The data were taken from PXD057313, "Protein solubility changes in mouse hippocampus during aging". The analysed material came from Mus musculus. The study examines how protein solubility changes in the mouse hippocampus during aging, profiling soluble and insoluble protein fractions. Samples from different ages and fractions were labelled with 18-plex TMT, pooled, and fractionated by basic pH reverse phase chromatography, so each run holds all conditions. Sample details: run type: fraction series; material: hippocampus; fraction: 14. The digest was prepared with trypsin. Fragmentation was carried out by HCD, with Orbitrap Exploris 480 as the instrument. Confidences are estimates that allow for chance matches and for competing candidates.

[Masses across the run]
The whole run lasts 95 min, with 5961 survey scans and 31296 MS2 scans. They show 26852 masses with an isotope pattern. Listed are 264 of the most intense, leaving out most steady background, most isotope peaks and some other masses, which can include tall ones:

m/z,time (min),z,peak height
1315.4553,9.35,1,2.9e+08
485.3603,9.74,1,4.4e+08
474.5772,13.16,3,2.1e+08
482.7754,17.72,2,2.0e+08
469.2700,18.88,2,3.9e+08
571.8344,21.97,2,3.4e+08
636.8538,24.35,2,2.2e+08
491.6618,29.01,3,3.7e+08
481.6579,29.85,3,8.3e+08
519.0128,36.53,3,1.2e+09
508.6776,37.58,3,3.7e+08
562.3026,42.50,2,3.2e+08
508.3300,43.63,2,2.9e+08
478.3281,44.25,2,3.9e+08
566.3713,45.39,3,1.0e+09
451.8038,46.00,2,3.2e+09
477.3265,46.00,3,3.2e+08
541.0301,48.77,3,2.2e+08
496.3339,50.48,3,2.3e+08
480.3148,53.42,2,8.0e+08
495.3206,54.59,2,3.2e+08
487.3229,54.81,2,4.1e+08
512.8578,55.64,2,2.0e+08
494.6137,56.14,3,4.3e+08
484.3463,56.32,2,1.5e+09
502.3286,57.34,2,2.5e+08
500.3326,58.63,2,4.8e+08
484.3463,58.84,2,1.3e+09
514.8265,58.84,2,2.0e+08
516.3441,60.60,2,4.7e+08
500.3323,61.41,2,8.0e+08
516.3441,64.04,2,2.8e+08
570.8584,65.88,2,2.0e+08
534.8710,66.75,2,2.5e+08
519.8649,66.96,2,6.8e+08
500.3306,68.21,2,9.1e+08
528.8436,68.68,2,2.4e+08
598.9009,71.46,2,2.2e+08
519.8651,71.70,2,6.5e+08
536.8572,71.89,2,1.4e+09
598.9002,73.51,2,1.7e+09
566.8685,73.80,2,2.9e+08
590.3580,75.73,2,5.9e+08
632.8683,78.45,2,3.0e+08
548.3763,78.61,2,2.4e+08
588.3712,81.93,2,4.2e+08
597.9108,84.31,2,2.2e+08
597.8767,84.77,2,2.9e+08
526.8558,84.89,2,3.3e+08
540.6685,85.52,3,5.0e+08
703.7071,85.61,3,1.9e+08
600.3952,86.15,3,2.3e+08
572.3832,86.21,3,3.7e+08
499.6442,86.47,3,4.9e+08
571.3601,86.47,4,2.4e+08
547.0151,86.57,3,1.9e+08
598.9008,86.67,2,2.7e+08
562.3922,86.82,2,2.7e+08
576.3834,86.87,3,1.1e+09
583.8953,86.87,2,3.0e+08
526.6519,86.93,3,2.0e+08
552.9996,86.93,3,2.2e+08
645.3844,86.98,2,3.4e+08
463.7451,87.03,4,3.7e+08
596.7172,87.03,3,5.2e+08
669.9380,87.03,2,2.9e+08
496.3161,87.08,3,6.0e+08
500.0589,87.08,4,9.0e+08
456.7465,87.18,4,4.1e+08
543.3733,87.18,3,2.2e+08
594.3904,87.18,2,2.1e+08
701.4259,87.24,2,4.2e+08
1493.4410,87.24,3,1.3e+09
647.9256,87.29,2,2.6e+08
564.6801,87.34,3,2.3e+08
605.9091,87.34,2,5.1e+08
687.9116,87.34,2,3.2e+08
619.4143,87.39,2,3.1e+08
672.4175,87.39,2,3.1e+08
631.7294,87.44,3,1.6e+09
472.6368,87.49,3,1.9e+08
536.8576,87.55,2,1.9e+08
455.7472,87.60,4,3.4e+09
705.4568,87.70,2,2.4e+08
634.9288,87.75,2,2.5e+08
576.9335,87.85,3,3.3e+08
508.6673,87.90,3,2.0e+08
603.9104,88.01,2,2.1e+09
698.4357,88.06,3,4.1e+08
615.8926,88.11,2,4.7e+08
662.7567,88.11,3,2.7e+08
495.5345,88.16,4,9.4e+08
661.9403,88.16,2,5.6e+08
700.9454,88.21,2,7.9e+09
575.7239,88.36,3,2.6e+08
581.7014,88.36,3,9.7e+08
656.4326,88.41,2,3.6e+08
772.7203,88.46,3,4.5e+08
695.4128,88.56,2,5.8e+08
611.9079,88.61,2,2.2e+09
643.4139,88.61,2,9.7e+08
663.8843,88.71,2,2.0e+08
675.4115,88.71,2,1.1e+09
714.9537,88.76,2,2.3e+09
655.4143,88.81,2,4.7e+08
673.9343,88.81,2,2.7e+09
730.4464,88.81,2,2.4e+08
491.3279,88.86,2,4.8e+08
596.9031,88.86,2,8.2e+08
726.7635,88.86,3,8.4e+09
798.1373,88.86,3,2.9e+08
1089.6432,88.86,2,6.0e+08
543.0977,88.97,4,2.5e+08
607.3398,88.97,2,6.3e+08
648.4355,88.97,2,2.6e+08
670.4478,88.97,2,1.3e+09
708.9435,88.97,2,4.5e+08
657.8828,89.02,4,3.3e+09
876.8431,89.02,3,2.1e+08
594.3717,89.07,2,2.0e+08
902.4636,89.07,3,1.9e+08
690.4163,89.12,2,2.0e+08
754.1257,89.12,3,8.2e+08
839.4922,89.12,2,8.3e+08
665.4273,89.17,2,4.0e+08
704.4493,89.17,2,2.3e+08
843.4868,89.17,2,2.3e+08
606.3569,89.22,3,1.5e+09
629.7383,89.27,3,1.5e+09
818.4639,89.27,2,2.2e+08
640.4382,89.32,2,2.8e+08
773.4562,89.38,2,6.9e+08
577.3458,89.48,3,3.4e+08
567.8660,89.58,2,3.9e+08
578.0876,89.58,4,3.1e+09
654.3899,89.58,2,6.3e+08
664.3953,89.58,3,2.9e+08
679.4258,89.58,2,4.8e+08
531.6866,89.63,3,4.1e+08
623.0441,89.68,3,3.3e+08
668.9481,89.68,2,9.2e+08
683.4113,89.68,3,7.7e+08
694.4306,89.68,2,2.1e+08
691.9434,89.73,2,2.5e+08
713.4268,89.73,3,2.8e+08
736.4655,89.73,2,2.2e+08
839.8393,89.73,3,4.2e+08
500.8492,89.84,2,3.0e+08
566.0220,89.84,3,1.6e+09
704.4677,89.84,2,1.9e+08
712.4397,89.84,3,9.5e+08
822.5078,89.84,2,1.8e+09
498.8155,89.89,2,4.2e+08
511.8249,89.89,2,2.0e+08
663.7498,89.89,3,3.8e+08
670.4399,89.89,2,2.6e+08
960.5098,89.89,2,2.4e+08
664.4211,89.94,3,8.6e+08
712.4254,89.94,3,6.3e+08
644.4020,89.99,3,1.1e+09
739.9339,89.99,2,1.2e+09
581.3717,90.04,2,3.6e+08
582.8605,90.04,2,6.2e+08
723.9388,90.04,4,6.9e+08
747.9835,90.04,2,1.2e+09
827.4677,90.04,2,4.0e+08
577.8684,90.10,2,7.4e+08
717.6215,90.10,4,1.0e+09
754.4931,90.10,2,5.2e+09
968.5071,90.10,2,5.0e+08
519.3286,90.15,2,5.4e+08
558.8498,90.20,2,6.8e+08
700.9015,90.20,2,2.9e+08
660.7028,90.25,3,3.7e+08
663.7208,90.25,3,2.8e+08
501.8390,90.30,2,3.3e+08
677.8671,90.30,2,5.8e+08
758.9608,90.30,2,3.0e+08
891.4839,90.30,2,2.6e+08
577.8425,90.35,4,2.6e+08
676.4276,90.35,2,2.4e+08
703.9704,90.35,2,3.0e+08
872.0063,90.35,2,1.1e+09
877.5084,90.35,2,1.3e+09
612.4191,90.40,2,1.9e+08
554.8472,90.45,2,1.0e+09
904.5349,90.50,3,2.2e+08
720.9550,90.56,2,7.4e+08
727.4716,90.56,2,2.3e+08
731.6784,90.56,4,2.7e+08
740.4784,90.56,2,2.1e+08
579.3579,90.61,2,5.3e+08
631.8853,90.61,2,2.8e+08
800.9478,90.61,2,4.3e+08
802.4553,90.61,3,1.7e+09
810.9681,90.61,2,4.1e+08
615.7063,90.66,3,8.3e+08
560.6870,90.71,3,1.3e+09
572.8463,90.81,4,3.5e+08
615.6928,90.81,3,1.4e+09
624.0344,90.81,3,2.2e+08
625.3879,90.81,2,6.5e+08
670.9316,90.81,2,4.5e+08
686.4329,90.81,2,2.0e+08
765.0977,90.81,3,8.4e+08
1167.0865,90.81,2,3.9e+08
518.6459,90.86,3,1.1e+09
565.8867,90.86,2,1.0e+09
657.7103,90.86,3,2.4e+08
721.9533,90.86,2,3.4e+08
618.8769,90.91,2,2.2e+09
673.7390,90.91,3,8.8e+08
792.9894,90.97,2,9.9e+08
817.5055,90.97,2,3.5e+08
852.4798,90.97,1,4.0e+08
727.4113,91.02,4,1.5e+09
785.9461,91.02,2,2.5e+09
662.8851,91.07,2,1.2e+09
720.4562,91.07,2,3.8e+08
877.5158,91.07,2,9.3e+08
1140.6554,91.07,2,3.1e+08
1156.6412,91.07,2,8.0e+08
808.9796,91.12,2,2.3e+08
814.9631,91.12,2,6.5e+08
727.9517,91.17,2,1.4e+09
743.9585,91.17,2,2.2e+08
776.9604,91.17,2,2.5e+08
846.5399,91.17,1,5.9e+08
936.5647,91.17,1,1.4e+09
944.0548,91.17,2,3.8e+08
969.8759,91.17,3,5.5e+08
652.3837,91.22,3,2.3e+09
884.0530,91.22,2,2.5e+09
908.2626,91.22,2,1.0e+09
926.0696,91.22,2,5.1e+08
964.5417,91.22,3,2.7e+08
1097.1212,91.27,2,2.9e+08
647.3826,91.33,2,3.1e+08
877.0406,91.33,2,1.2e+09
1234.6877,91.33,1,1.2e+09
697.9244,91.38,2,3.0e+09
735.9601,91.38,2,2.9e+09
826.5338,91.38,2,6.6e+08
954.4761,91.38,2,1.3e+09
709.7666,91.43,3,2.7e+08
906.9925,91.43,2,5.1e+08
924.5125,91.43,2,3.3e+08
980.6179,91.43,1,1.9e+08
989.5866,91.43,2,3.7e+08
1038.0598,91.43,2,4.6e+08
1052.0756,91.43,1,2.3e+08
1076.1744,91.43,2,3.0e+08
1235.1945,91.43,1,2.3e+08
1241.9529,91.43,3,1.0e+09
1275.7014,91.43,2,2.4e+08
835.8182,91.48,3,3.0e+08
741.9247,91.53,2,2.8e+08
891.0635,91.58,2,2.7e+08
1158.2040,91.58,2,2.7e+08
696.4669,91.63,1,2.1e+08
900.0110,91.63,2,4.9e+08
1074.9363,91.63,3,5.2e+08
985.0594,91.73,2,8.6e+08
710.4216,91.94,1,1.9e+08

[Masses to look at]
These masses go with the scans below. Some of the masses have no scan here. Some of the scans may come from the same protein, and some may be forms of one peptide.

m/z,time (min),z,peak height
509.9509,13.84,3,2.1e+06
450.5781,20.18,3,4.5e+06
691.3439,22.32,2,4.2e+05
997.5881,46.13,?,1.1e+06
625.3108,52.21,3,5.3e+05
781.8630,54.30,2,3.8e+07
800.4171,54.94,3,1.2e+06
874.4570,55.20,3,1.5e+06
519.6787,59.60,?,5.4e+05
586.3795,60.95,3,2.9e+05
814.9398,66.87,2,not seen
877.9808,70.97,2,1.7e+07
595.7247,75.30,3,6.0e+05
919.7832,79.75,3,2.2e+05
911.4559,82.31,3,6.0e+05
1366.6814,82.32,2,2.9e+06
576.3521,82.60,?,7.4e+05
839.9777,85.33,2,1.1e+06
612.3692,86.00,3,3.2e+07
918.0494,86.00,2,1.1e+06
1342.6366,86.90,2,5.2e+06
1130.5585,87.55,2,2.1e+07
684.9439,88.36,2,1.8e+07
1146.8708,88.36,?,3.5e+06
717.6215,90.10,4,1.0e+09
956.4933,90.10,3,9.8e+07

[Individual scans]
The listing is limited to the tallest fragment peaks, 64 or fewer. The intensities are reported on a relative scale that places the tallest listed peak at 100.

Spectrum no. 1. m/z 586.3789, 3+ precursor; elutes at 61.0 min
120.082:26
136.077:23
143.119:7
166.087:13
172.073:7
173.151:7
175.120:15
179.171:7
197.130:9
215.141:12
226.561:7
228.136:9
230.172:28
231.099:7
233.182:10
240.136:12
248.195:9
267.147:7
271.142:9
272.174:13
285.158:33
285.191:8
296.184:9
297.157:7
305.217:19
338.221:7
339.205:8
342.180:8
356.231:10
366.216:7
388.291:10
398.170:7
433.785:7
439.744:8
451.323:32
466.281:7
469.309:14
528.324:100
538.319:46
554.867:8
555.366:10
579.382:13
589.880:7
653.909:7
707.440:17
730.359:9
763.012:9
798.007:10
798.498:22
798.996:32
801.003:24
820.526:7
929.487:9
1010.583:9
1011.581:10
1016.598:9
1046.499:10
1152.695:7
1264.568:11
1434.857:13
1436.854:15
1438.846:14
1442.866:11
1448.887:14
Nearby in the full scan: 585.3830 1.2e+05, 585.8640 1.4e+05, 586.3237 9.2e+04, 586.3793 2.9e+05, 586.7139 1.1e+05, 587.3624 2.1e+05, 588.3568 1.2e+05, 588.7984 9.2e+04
Call: [TMTpro]-K[TMTpro]EALQQK[TMTpro] (90%)
Peak assignments: y1 451.323 | y2 579.382 | y3 707.440 | y4 820.526 | b2²⁺ 433.785 | b3²⁺ 469.309 | b5²⁺ 589.880 | b6²⁺ 653.909 | intact tag 305.217

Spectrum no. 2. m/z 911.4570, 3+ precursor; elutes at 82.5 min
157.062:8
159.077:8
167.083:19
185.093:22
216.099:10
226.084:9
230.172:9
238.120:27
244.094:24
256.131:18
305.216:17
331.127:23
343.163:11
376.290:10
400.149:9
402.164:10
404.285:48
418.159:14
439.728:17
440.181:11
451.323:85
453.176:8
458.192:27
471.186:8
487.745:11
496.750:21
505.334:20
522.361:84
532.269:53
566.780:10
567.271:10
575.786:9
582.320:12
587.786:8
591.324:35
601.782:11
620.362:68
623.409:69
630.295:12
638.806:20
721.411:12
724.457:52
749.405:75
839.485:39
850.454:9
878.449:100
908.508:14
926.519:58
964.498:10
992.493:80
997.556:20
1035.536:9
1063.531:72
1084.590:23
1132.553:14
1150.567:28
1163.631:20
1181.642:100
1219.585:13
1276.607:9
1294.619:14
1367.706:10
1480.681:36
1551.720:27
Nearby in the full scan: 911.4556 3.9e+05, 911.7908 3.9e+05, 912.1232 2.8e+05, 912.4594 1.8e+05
Call: [TMTpro]-VTDEENASSGADAPSASDTTAK[TMTpro] (99%)
Peak assignments: y1 451.323 | y2 522.361 | y3 623.409 | y4 724.457 | y5 839.485 | y6 926.519 | y7 997.556 | y8 1084.590 | y9 1181.642 | y9²⁺ 591.324 | y11 1367.706 | b1 404.285 | b2 505.334 | b3 620.362 | b4 749.405 | b5 878.449 | b6 992.493 | b7 1063.531 | b8 1150.567 | b10 1294.619 | b12 1480.681 | b13 1551.720 | y6-H2O 908.508 | y9-H2O 1163.631 | y9-H2O²⁺ 582.320 | b8-H2O 1132.553 | b9-H2O 1219.585 | b10-H2O 1276.607 | a1 376.290 | a4 721.411 | a5 850.454 | a6 964.498 | a7 1035.536 | int(AS) 159.077 | int(PS-H2O) 167.083 | int(PS) 185.093 | int(SGA) 216.099 | int(EN-H2O) 226.084 | int(APS-H2O) 238.120 | int(EN) 244.094 | int(APS) 256.131 | int(SGAD) 331.127 | int(PSAS) 343.163 | int(ENAS) 402.164 | int(PSASD) 458.192 | intact tag 305.216

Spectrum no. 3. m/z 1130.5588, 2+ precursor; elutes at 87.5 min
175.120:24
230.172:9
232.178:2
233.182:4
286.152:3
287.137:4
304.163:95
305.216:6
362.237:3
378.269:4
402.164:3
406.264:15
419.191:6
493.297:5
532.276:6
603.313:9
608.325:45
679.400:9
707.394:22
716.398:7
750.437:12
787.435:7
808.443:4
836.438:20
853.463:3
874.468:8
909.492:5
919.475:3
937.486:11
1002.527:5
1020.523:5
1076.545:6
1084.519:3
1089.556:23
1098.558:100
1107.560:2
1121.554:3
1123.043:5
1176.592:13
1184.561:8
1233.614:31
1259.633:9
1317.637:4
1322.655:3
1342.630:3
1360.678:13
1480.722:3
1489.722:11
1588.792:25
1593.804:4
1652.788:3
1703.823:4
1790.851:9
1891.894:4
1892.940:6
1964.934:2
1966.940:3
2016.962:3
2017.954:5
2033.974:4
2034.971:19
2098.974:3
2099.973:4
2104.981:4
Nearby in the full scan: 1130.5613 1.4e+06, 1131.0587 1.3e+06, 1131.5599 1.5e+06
Call: [TMTpro]-TSDVETM[Oxidation]SSQSALALDER (99%)
Peak assignments: y1 175.120 | y2 304.163 | y3 419.191 | y4 532.276 | y5 603.313 | y6 716.398 | y7 787.435 | y8 874.468 | y9 1002.527 | y10 1089.556 | y11 1176.592 | y15 1652.788 | b1 406.264 | b2 493.297 | b3 608.325 | b4 707.394 | b5 836.438 | b6 937.486 | b7 1084.519 | y2-H2O 286.152 | y2-NH3 287.137 | y3-NH3 402.164 | y12-CH4SO 1259.633 | y13-CH4SO 1360.678 | y14-CH4SO 1489.722 | y15-CH4SO 1588.792 | y16-CH4SO 1703.823 | y17-CH4SO 1790.851 | b6-H2O 919.475 | b7-CH4SO 1020.523 | b8-CH4SO 1107.560 | b10-CH4SO 1322.655 | b12-CH4SO 1480.722 | b13-CH4SO 1593.804 | b16-CH4SO 1892.940 | a1 378.269 | a4 679.400 | a5 808.443 | a6 909.492 | p-CH4SO²⁺ 1098.558 | p-H2O²⁺ 1121.554 | intact tag 305.216

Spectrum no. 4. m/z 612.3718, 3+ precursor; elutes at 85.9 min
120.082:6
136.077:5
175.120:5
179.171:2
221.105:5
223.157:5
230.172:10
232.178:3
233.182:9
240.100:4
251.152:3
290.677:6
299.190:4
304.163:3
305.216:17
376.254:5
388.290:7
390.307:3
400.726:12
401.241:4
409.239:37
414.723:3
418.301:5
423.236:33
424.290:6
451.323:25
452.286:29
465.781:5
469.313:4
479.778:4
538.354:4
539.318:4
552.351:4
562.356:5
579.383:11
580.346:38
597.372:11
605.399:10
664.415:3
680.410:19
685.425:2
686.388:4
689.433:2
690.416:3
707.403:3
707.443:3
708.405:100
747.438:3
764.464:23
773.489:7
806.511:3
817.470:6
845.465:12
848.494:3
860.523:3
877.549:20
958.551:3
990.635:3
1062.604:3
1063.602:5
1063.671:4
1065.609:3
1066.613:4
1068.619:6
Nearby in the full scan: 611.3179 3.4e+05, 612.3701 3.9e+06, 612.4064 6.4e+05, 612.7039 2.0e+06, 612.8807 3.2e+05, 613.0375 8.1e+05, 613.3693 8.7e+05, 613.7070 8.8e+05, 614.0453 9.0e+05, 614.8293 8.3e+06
Call: [TMTpro]-FQQHILGQQK[TMTpro] (99%)
Peak assignments: y1 451.323 | y2 579.383 | y3 707.443 | y4 764.464 | y5 877.549 | y6 990.635 | b1 452.286 | b2 580.346 | b3 708.405 | b4 845.465 | b4²⁺ 423.236 | b5 958.551 | b5²⁺ 479.778 | y2-NH3 562.356 | y3-H2O 689.433 | y3-NH3 690.416 | y4-NH3 747.438 | y5-NH3 860.523 | b4-NH3²⁺ 414.723 | a1 424.290 | a2 552.351 | a3 680.410 | a4 817.470 | int(HI-CO) 223.157 | int(HI) 251.152 | F immonium 120.082 | intact tag 305.216

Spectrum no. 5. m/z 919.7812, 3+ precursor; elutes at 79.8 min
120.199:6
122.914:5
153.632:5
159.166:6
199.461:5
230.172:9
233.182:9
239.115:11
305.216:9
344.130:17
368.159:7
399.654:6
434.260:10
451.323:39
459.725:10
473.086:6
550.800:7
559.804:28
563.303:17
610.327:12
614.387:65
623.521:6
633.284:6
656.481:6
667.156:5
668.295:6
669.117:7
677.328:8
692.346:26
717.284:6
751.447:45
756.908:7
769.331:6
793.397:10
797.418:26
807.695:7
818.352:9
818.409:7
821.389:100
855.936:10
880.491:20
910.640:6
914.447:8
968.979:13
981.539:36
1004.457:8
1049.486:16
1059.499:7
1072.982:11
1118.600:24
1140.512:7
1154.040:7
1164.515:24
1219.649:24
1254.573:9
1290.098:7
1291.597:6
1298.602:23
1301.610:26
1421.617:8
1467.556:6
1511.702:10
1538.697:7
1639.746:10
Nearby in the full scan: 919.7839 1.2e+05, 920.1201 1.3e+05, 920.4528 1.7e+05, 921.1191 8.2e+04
Call: [TMTpro]-EEEEPMDTSSVTHTEHYK[TMTpro] (99%)
Peak assignments: y1 451.323 | y2 614.387 | y3 751.447 | y4 880.491 | y5 981.539 | y6 1118.600 | y6²⁺ 559.804 | y7 1219.649 | y7²⁺ 610.327 | y11²⁺ 797.418 | y14²⁺ 968.979 | b1 434.260 | b2 563.303 | b3 692.346 | b4 821.389 | b6 1049.486 | b7 1164.515 | b11 1538.697 | b12 1639.746 | y6-H2O²⁺ 550.800 | y17-NH3²⁺ 1154.040 | b10-H2O 1421.617 | a4 793.397 | int(TH) 239.115 | int(PMD) 344.130 | int(HTE) 368.159 | intact tag 305.216

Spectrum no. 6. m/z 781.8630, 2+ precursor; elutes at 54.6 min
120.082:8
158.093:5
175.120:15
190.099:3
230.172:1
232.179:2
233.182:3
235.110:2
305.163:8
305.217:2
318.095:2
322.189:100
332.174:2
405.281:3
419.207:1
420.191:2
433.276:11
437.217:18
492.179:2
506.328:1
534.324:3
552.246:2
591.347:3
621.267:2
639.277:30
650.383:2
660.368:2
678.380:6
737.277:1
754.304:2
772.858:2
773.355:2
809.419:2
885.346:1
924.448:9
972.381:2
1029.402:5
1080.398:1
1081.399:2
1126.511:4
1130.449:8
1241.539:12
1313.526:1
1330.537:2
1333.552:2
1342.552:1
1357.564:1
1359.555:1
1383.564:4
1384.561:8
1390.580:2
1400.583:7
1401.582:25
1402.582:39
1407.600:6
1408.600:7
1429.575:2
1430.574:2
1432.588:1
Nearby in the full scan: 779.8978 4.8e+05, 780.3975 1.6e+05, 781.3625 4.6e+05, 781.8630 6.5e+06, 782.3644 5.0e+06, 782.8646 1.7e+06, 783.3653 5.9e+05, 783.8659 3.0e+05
Call: [TMTpro]-QTGSMDSDDFR (99%)
Peak assignments: y1 175.120 | y2 322.189 | y3 437.217 | y4 552.246 | y5 639.277 | y6 754.304 | y7 885.346 | y8 972.381 | y9 1029.402 | y10 1130.449 | b1 433.276 | b2 534.324 | b3 591.347 | b4 678.380 | b5 809.419 | b6 924.448 | b8 1126.511 | b9 1241.539 | y1-NH3 158.093 | y2-NH3 305.163 | y3-H2O 419.207 | y3-NH3 420.191 | y5-H2O 621.267 | y6-NH3 737.277 | b4-H2O 660.368 | a1 405.281 | a2 506.328 | a4 650.383 | p-H2O²⁺ 772.858 | p-NH3²⁺ 773.355 | int(DSD) 318.095 | F immonium 120.082 | intact tag 305.217

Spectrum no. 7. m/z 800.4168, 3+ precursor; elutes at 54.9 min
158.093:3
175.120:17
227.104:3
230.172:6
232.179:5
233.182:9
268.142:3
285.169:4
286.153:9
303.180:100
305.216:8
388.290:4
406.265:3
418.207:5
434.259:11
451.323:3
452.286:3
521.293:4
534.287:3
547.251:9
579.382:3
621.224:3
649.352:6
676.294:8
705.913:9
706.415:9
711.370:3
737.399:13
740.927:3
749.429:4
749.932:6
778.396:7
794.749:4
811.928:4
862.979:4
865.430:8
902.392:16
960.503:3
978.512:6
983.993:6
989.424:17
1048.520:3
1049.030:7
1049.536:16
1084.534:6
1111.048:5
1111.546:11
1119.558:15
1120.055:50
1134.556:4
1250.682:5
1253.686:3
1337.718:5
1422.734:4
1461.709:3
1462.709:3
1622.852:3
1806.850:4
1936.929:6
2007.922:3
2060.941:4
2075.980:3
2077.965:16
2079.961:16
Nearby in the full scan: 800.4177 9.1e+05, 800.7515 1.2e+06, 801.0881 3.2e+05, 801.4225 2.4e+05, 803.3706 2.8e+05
Call: [TMTpro]-ESQESLK[TMTpro]SPEEEDQR (99%)
Peak assignments: y1 175.120 | y2 303.180 | y3 418.207 | y4 547.251 | y5 676.294 | y7 902.392 | y8 989.424 | y9²⁺ 711.370 | b1 434.259 | b2 521.293 | b3 649.352 | b4 778.396 | b5 865.430 | b6 978.512 | b7²⁺ 705.913 | b8²⁺ 749.429 | b13²⁺ 1049.030 | y1-NH3 158.093 | y2-H2O 285.169 | y2-NH3 286.153 | b6-H2O 960.503 | a1 406.265 | int(PE) 227.104 | intact tag 305.216 | b7²⁺ iso1 706.415 | b8²⁺ iso1 749.932 | b13²⁺ iso1 1049.536

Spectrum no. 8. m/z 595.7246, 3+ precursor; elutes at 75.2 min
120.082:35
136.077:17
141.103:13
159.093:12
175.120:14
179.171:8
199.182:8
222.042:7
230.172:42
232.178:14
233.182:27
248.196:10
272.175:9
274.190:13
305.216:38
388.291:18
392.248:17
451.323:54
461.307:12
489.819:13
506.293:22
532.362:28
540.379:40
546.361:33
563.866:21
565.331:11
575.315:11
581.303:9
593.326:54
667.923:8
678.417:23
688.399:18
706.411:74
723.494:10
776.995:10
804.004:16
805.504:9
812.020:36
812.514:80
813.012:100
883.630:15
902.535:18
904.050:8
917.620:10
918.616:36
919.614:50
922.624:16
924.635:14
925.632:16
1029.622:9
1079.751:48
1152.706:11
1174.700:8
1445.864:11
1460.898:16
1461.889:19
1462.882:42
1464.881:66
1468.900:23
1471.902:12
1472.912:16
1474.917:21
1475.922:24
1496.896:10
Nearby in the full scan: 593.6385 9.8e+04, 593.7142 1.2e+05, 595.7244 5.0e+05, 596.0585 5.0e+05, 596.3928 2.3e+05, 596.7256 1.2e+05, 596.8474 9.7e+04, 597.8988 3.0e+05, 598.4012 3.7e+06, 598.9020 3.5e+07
Call: [TMTpro]-SNSLPVK[TMTpro]K[TMTpro] (99%)
Peak assignments: y1 451.323 | y2 883.630 | y4 1079.751 | y4²⁺ 540.379 | b1 392.248 | b2 506.293 | b3 593.326 | b4 706.411 | b6 902.535 | b7²⁺ 667.923 | b3-H2O 575.315 | b4-H2O 688.399 | a3 565.331 | a4 678.417 | intact tag 305.216

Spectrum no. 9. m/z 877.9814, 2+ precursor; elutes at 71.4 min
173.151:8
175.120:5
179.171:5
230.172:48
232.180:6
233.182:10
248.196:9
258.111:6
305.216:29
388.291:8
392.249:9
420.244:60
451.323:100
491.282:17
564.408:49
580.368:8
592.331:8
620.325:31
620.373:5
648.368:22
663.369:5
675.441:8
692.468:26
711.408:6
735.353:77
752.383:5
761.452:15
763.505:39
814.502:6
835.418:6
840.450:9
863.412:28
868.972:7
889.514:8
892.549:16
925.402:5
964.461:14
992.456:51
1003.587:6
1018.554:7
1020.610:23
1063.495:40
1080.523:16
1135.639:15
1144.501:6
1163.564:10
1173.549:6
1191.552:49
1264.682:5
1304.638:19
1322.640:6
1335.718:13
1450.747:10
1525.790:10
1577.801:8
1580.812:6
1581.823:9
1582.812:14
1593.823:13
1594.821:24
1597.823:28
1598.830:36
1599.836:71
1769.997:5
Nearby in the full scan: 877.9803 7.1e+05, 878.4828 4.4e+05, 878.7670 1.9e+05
Call: [TMTpro]-DAEDQEAQLK[TMTpro] (99%)
Peak assignments: y1 451.323 | y2 564.408 | y3 692.468 | y4 763.505 | y5 892.549 | y6 1020.610 | y7 1135.639 | y8 1264.682 | y9 1335.718 | b1 420.244 | b2 491.282 | b3 620.325 | b4 735.353 | b5 863.412 | b6 992.456 | b7 1063.495 | b8 1191.552 | b9 1304.638 | y3-NH3 675.441 | y6-NH3 1003.587 | b8-H2O 1173.549 | a1 392.249 | a3 592.331 | a5 835.418 | a6 964.461 | a8 1163.564 | p-H2O²⁺ 868.972 | int(QE) 258.111 | intact tag 305.216

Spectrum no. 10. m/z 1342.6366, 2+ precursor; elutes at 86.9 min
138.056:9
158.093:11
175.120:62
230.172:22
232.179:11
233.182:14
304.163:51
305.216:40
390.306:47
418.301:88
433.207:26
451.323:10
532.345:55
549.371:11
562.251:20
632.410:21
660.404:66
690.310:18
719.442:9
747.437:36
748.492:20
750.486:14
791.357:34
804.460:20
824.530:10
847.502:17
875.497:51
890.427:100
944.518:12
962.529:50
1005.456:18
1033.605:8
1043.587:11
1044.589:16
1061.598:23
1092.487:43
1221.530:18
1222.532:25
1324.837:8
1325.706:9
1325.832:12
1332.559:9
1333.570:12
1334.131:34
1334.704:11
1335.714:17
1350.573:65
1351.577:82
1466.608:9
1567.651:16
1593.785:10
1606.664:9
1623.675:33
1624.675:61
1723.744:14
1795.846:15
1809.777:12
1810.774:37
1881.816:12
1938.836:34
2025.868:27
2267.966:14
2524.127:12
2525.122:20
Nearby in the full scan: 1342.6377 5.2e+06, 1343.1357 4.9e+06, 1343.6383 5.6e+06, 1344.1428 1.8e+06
Call: [TMTpro]-LNQSGASVGTDEESDVTQEEER (99%)
Peak assignments: y1 175.120 | y2 304.163 | y3 433.207 | y4 562.251 | y5 690.310 | y6 791.357 | y7 890.427 | y8 1005.456 | y9 1092.487 | y10 1221.530 | y11 1350.573 | y14 1623.675 | y16 1809.777 | b1 418.301 | b2 532.345 | b3 660.404 | b4 747.437 | b5 804.460 | b6 875.497 | b7 962.529 | b8 1061.598 | b11 1334.704 | y1-NH3 158.093 | y11-H2O 1332.559 | b7-H2O 944.518 | b8-H2O 1043.587 | a1 390.306 | a3 632.410 | a4 719.442 | a6 847.502 | a8 1033.605 | p-NH3²⁺ 1334.131 | intact tag 305.216 | y10 iso1 1222.532 | y11-H2O iso1 1333.570 | b11 iso1 1335.714 | y11 iso1 1351.577 | y14 iso1 1624.675

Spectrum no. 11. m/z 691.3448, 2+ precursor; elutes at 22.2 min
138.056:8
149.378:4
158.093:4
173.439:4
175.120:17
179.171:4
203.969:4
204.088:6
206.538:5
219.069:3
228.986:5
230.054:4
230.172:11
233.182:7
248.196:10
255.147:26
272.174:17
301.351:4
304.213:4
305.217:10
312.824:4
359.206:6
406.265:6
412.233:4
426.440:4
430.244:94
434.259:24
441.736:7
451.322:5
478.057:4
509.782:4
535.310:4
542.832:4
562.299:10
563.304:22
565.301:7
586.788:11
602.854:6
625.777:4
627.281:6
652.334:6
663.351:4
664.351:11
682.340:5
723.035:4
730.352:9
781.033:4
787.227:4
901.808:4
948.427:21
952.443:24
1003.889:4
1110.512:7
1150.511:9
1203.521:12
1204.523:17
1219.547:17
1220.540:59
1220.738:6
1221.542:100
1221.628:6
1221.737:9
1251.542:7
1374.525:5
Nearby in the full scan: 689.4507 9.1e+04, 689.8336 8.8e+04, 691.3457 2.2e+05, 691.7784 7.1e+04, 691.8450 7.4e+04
Call: [TMTpro]-EMSQGDASPR (95%)
Peak assignments: y1 175.120 | y2 272.174 | y3 359.206 | y4 430.244 | y7 730.352 | y9 948.427 | b1 434.259 | b2 565.301 | b3 652.334 | b6 952.443 | b8 1110.512 | y1-NH3 158.093 | y2-NH3 255.147 | y4-H2O 412.233 | a1 406.265 | p-H2O²⁺ 682.340 | intact tag 305.217

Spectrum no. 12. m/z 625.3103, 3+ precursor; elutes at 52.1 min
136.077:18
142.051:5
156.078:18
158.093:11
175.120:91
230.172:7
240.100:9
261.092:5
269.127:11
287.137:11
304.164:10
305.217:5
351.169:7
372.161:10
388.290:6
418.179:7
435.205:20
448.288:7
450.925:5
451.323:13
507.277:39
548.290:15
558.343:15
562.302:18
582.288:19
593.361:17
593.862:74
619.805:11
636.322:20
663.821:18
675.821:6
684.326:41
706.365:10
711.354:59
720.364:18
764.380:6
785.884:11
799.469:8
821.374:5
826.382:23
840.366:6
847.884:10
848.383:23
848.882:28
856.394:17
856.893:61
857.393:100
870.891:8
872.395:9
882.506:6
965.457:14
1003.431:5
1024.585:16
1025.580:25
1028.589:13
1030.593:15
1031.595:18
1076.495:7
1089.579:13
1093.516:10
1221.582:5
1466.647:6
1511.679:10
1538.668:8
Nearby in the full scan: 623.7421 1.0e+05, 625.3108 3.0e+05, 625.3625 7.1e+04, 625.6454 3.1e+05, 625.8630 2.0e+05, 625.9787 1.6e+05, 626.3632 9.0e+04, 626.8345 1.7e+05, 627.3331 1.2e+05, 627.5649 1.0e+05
Call: [TMTpro]-SDEQQRDYLMER (99%)
Peak assignments: y1 175.120 | y2 304.164 | y3 435.205 | y4 548.290 | y5 711.354 | y6 826.382 | y9²⁺ 619.805 | y10²⁺ 684.326 | b2 507.277 | b3 636.322 | b4 764.380 | b7²⁺ 582.288 | b8²⁺ 663.821 | b9²⁺ 720.364 | b10²⁺ 785.884 | y1-NH3 158.093 | y2-NH3 287.137 | y3-NH3 418.179 | y7-NH3 965.457 | y8-NH3 1093.516 | y9-NH3 1221.582 | y10-NH3²⁺ 675.821 | int(ME) 261.092 | Y immonium 136.077 | intact tag 305.217

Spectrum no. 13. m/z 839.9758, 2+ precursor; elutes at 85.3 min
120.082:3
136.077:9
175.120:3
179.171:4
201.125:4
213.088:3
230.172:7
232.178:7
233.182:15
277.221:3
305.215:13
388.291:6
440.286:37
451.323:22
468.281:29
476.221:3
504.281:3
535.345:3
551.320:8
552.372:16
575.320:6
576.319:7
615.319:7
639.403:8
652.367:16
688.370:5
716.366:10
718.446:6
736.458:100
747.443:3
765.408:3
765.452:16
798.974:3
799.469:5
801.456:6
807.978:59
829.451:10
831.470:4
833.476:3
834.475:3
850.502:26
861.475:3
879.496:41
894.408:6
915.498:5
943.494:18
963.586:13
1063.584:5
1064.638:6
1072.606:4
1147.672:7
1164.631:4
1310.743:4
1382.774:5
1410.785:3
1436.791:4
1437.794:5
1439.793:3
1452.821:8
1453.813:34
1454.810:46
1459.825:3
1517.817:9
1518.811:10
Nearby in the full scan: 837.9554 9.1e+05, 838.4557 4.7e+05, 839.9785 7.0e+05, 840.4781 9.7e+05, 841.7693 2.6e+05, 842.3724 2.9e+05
Call: [TMTpro]-YM[Oxidation]TLNPSTK[TMTpro] (99%)
Peak assignments: y1 451.323 | y2 552.372 | y3 639.403 | y4 736.458 | y5 850.502 | y6 963.586 | y7 1064.638 | b1 468.281 | b2 615.319 | b3 716.366 | b4 829.451 | b5 943.494 | y2-NH3 535.345 | y4-H2O 718.446 | y5-NH3 833.476 | y8-CH4SO 1147.672 | b2-CH4SO 551.320 | b3-CH4SO 652.367 | b4-CH4SO 765.452 | b5-CH4SO 879.496 | b7-CH4SO 1063.584 | b8-CH4SO 1164.631 | a1 440.286 | a3 688.370 | a4 801.456 | a5 915.498 | p-CH4SO²⁺ 807.978 | p-NH3²⁺ 831.470 | int(M[Oxidation]TLN) 476.221 | Y immonium 136.077 | intact tag 305.215 | y5-NH3 iso1 834.475

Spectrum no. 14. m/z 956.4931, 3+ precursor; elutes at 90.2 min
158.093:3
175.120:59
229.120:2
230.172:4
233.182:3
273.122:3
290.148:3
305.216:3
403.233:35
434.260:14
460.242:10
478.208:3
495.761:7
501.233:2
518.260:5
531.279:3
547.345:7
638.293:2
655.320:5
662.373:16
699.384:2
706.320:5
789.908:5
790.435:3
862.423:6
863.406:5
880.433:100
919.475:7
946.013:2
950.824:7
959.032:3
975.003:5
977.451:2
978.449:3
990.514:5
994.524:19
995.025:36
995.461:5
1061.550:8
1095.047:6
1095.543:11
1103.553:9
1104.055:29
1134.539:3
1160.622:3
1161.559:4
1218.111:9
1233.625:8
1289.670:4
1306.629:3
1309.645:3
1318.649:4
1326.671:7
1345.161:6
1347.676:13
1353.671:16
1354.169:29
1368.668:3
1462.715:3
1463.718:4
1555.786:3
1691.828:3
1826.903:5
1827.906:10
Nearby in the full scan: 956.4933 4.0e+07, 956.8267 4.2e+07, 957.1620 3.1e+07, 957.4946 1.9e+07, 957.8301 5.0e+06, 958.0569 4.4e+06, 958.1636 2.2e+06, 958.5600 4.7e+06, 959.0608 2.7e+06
Call: [TMTpro]-EIDQEAAVEVSQLRDPQHDLDR (99%)
Peak assignments: y1 175.120 | y2 290.148 | y3 403.233 | y4 518.260 | y5 655.320 | y7 880.433 | y8 995.461 | y13²⁺ 789.908 | y17²⁺ 975.003 | y19²⁺ 1103.553 | b1 434.260 | b2 547.345 | b3 662.373 | b4 790.435 | b5 919.475 | b6 990.514 | b7 1061.550 | b8 1160.622 | b9 1289.670 | b15²⁺ 994.524 | y1-NH3 158.093 | y2-NH3 273.122 | y4-NH3 501.233 | y5-NH3 638.293 | y7-H2O 862.423 | y7-NH3 863.406 | y8-H2O 977.451 | y9-NH3 1134.539 | y12-NH3 1462.715 | y19-NH3²⁺ 1095.047 | p-NH3³⁺ 950.824 | int(ID) 229.120 | int(DPQH) 478.208 | int(PQHDLD) 706.320 | intact tag 305.216 | y8-H2O iso1 978.449 | b15²⁺ iso1 995.025 | y19-NH3²⁺ iso1 1095.543 | y12-NH3 iso1 1463.718

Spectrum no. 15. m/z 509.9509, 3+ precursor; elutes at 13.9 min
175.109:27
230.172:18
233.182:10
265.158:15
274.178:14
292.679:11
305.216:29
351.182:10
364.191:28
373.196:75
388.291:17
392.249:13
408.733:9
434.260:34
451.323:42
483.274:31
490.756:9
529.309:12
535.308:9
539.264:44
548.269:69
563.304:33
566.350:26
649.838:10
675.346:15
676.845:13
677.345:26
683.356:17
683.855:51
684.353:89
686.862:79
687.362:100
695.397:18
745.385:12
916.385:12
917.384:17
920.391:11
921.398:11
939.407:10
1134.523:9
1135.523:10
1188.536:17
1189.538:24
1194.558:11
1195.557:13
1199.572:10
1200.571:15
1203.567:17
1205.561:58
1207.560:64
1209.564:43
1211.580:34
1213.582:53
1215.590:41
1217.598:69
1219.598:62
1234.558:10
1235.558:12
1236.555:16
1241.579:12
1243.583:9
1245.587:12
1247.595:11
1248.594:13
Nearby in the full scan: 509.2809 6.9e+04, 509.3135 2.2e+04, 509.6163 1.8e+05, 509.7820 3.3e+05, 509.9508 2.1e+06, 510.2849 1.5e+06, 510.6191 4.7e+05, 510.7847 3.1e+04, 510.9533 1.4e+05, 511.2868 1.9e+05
Call: [TMTpro]-EENREDK[TMTpro] (99%)
Peak assignments: y1 451.323 | y2 566.350 | y3 695.397 | y5²⁺ 483.274 | b1 434.260 | b2 563.304 | b3 677.345 | b6²⁺ 539.264 | a2 535.308 | intact tag 305.216

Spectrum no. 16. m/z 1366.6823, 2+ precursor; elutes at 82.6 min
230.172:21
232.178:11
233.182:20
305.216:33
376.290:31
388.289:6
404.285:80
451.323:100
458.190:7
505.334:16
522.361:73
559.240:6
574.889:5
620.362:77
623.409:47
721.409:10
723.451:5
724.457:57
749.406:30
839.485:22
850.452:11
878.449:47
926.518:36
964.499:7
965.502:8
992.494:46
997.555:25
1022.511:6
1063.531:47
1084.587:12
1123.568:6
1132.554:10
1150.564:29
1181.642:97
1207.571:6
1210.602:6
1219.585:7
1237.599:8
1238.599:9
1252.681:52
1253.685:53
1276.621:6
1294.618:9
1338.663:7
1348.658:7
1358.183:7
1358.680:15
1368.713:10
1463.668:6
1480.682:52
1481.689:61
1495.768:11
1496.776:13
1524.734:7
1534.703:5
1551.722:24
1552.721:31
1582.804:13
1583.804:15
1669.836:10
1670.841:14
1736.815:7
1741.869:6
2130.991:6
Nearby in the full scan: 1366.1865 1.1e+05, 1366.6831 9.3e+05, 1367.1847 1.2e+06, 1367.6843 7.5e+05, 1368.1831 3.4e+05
Same neutral mass as scan 2, in a different charge state and at about the same time. The peaks in common include scan 2's y2, y3, y4, y5, y6, y7, y8 and y9.
Call: [TMTpro]-VTDEENASSGADAPSASDTTAK[TMTpro] (99%)
Peak assignments: y1 451.323 | y2 522.361 | y3 623.409 | y4 724.457 | y5 839.485 | y6 926.518 | y7 997.555 | y8 1084.587 | y9 1181.642 | y10 1252.681 | y13 1495.768 | y14 1582.804 | y15 1669.836 | b1 404.285 | b2 505.334 | b3 620.362 | b4 749.406 | b5 878.449 | b6 992.494 | b7 1063.531 | b8 1150.564 | b9 1237.599 | b10 1294.618 | b12 1480.682 | b13 1551.722 | b8-H2O 1132.554 | b9-H2O 1219.585 | b12-NH3 1463.668 | b13-NH3 1534.703 | a1 376.290 | a4 721.409 | a5 850.452 | a6 964.499 | int(PSASD) 458.190 | int(PSASDT) 559.240 | intact tag 305.216 | a6 iso1 965.502 | b9 iso1 1238.599 | y10 iso1 1253.685 | b12 iso1 1481.689 | y13 iso1 1496.776 | b13 iso1 1552.721 | y14 iso1 1583.804 | y15 iso1 1670.841

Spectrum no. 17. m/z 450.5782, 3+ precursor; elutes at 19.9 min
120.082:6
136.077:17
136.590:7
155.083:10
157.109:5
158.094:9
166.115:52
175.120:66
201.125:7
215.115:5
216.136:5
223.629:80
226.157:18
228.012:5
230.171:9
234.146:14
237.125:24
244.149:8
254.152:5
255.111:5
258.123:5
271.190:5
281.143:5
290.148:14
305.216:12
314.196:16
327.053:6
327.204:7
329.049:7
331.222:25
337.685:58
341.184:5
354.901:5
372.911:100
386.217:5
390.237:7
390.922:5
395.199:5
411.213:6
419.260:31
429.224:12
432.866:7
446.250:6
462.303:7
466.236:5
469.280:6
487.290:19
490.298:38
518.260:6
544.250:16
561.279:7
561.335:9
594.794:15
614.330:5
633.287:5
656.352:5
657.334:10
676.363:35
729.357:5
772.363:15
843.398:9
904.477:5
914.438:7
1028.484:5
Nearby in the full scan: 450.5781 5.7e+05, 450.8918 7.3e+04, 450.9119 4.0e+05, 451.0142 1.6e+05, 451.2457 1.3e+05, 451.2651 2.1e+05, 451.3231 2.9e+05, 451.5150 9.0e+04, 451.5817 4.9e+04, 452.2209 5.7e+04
Call: [TMTpro]-NAADLDDRR (99%)
Peak assignments: y1 175.120 | y2 331.222 | y2²⁺ 166.115 | y3 446.250 | y3²⁺ 223.629 | y4 561.279 | y4²⁺ 281.143 | y5²⁺ 337.685 | y6²⁺ 395.199 | y8²⁺ 466.236 | b1 419.260 | b2 490.298 | b3 561.335 | b4 676.363 | b6 904.477 | y1-H2O 157.109 | y1-NH3 158.094 | y2-NH3 314.196 | y3-NH3 429.224 | y3-NH3²⁺ 215.115 | y4-NH3 544.250 | y5-H2O 656.352 | y5-NH3 657.334 | y6-NH3 772.363 | y7-NH3 843.398 | y8-NH3 914.438 | a2 462.303 | intact tag 305.216

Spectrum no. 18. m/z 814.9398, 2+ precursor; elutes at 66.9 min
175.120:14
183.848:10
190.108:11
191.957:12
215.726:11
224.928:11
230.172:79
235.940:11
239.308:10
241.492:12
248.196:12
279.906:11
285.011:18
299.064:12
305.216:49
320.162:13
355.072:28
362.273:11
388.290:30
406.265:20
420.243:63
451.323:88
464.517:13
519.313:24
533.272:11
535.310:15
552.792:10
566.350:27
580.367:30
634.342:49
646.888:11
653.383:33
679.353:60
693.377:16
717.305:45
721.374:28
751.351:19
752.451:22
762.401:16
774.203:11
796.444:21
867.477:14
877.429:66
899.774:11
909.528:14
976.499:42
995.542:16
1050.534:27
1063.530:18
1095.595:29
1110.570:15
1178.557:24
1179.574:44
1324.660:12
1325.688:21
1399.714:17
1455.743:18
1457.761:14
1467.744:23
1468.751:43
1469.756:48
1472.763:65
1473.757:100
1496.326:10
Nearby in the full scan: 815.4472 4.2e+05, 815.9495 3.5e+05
Call: [TMTpro]-DVDQDVSDK[TMTpro] (99%)
Peak assignments: y1 451.323 | y2 566.350 | y3 653.383 | y4 752.451 | y5 867.477 | y6 995.542 | y7 1110.570 | b1 420.243 | b2 519.313 | b3 634.342 | b4 762.401 | b5 877.429 | b6 976.499 | b7 1063.530 | b8 1178.557 | intact tag 305.216

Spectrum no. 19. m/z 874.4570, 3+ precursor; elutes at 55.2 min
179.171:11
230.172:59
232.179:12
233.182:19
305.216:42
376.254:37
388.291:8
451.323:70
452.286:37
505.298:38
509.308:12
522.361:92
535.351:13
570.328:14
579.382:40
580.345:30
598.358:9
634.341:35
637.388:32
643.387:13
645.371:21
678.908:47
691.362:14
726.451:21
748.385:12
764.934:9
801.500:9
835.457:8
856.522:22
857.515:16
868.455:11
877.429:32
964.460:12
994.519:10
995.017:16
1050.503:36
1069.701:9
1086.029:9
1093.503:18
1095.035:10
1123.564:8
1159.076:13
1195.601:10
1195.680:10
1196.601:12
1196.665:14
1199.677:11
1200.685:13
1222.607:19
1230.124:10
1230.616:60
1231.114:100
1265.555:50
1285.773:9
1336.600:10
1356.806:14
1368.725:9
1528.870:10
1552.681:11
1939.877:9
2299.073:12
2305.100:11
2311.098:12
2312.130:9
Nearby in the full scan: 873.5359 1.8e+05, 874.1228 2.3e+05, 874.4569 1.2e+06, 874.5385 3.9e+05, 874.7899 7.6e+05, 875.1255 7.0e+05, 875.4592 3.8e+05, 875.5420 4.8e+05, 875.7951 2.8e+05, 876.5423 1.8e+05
Call: [TMTpro]-AEEGGESEGDASEK[TMTpro]DAK[TMTpro] (99%)
Peak assignments: y1 451.323 | y2 522.361 | y3 637.388 | y4 1069.701 | y4²⁺ 535.351 | y6 1285.773 | y6²⁺ 643.387 | y7 1356.806 | y7²⁺ 678.908 | y9 1528.870 | y9²⁺ 764.934 | y14²⁺ 994.519 | y16²⁺ 1123.564 | b1 376.254 | b2 505.298 | b3 634.341 | b4 691.362 | b5 748.385 | b6 877.429 | b7 964.460 | b8 1093.503 | b10 1265.555 | b11 1336.600 | b13 1552.681 | b15²⁺ 1050.503 | b16²⁺ 1086.029 | p-H2O³⁺ 868.455 | intact tag 305.216 | y14²⁺ iso1 995.017

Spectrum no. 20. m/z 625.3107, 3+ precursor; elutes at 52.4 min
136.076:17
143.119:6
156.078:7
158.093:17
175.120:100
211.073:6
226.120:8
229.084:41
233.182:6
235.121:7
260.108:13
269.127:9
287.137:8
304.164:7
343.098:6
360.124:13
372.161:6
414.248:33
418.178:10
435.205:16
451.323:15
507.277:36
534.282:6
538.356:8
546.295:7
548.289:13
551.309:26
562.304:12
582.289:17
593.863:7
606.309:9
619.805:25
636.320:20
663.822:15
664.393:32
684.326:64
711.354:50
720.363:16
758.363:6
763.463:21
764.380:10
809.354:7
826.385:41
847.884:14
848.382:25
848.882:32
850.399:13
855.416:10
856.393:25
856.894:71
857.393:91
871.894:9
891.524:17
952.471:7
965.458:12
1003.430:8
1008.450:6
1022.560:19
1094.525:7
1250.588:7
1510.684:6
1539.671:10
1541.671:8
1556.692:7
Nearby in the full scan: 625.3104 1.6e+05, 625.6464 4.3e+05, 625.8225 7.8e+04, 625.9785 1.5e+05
The same precursor as scan 12 and at about the same time. The peaks in common include scan 12's y1, y2, y3, y4, y5, y6, y9²⁺ and y10²⁺.
Call: [TMTpro]-SDEQQRDYLMER (99%)
Peak assignments: y1 175.120 | y2 304.164 | y3 435.205 | y4 548.289 | y5 711.354 | y6 826.385 | y9²⁺ 619.805 | y10²⁺ 684.326 | b2 507.277 | b3 636.320 | b4 764.380 | b7²⁺ 582.289 | b8²⁺ 663.822 | b9²⁺ 720.363 | b11²⁺ 850.399 | y1-NH3 158.093 | y2-NH3 287.137 | y3-NH3 418.178 | y6-NH3 809.354 | y7-NH3 965.458 | Y immonium 136.076

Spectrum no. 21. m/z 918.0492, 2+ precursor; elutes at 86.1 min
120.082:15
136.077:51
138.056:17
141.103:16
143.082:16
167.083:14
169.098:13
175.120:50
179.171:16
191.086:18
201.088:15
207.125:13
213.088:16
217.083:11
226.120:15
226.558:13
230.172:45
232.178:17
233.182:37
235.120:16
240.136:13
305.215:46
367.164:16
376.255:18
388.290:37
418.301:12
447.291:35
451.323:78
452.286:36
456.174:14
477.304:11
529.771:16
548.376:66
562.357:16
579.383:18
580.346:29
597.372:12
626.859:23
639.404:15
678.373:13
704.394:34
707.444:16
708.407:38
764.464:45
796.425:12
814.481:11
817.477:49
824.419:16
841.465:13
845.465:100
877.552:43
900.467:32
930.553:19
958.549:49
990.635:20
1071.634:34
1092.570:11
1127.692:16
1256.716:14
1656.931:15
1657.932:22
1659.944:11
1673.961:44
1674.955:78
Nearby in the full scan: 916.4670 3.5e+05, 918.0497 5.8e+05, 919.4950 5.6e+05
The same neutral mass as scan 4, in a different charge state and at about the same time. The peaks in common include scan 4's b4, b5, y1, y2, y3, y4, y5 and y6.
Call: [TMTpro]-FQQHILGQQK[TMTpro] (99%)
Peak assignments: y1 451.323 | y2 579.383 | y3 707.444 | y4 764.464 | y5 877.552 | y6 990.635 | y7 1127.692 | b1 452.286 | b2 580.346 | b3 708.407 | b4 845.465 | b5 958.549 | b6 1071.634 | b8 1256.716 | y2-NH3 562.357 | a5 930.553 | F immonium 120.082 | intact tag 305.215

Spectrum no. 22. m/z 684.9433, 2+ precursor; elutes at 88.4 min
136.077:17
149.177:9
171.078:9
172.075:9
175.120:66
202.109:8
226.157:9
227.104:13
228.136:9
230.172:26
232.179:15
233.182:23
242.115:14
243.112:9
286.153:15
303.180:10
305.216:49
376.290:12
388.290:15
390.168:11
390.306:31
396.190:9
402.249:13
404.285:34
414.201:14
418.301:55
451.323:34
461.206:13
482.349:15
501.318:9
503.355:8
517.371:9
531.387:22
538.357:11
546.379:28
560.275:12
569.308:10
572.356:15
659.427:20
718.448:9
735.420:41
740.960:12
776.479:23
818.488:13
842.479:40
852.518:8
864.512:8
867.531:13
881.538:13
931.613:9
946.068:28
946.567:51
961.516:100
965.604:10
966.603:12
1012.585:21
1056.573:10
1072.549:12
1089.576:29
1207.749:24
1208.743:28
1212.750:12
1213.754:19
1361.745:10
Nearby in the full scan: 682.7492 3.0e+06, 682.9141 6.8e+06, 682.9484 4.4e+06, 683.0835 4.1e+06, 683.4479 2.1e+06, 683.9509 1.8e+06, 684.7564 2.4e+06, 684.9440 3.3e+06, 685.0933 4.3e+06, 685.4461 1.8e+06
Call: [TMTpro]-VISNLSK[TMTpro] (90%)
Peak assignments: y1 451.323 | y2 538.357 | y5 852.518 | y6 965.604 | b1 404.285 | b2 517.371 | b4 718.448 | a1 376.290 | intact tag 305.216 | y6 iso1 966.603

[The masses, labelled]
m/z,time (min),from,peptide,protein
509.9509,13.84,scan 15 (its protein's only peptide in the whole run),[TMTpro]-EENREDK[TMTpro],Ppfia4 (rests on one peptide)
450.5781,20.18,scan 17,[TMTpro]-NAADLDDRR,Clmn
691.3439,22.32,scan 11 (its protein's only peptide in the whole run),[TMTpro]-EMSQGDASPR,Hivep2 (rests on one peptide)
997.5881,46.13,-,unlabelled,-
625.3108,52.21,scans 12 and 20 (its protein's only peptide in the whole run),[TMTpro]-SDEQQRDYLMER,Fry (rests on one peptide)
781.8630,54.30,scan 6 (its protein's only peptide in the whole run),[TMTpro]-QTGSMDSDDFR,Actn4 (rests on one peptide)
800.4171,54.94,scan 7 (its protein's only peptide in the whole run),[TMTpro]-ESQESLK[TMTpro]SPEEEDQR,Nes (rests on one peptide)
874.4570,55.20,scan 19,[TMTpro]-AEEGGESEGDASEK[TMTpro]DAK[TMTpro],Htatsf1
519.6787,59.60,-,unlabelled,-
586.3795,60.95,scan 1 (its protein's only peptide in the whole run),[TMTpro]-K[TMTpro]EALQQK[TMTpro],Lsm2 (rests on one peptide)
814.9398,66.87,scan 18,[TMTpro]-DVDQDVSDK[TMTpro],Htatsf1
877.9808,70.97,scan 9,[TMTpro]-DAEDQEAQLK[TMTpro],Nudc
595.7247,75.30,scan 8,[TMTpro]-SNSLPVK[TMTpro]K[TMTpro],Clmn
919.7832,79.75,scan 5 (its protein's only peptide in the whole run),[TMTpro]-EEEEPMDTSSVTHTEHYK[TMTpro],Hnrnpr (rests on one peptide)
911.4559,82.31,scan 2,[TMTpro]-VTDEENASSGADAPSASDTTAK[TMTpro],Ranbp2
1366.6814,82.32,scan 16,[TMTpro]-VTDEENASSGADAPSASDTTAK[TMTpro],Ranbp2
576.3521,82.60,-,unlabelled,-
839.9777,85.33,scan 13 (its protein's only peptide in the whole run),[TMTpro]-YM[Oxidation]TLNPSTK[TMTpro],Baz1b (rests on one peptide)
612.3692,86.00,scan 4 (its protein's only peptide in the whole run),[TMTpro]-FQQHILGQQK[TMTpro],Taok2 (rests on one peptide)
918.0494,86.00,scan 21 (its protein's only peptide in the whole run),[TMTpro]-FQQHILGQQK[TMTpro],Taok2 (rests on one peptide)
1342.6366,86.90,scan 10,[TMTpro]-LNQSGASVGTDEESDVTQEEER,Ranbp2
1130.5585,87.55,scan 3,[TMTpro]-TSDVETM[Oxidation]SSQSALALDER,Map1b
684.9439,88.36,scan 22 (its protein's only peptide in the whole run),[TMTpro]-VISNLSK[TMTpro],Tfip11 (rests on one peptide)
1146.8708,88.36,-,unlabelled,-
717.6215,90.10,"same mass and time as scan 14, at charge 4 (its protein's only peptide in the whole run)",[TMTpro]-EIDQEAAVEVSQLRDPQHDLDR,Uqcrfs1 (rests on one peptide)
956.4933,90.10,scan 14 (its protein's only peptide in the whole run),[TMTpro]-EIDQEAAVEVSQLRDPQHDLDR,Uqcrfs1 (rests on one peptide)

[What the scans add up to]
- Scans 2, 10 and 16: 2 peptides of E3 SUMO-protein ligase RanBP2 (Ranbp2, Q9ERU9). These scans cover residues 2028-2049 and 2121-2142 of its 3053 residues.
- Scans 8 and 17: 2 peptides of Calmin (Clmn, Q8C5W0). These scans cover residues 417-424 and 951-959 of its 1052 residues.
- Scans 18 and 19: 2 peptides of 17S U2 SnRNP complex component HTATSF1 (Htatsf1, Q8BGC0). These scans cover residues 435-451 and 572-580 of its 757 residues.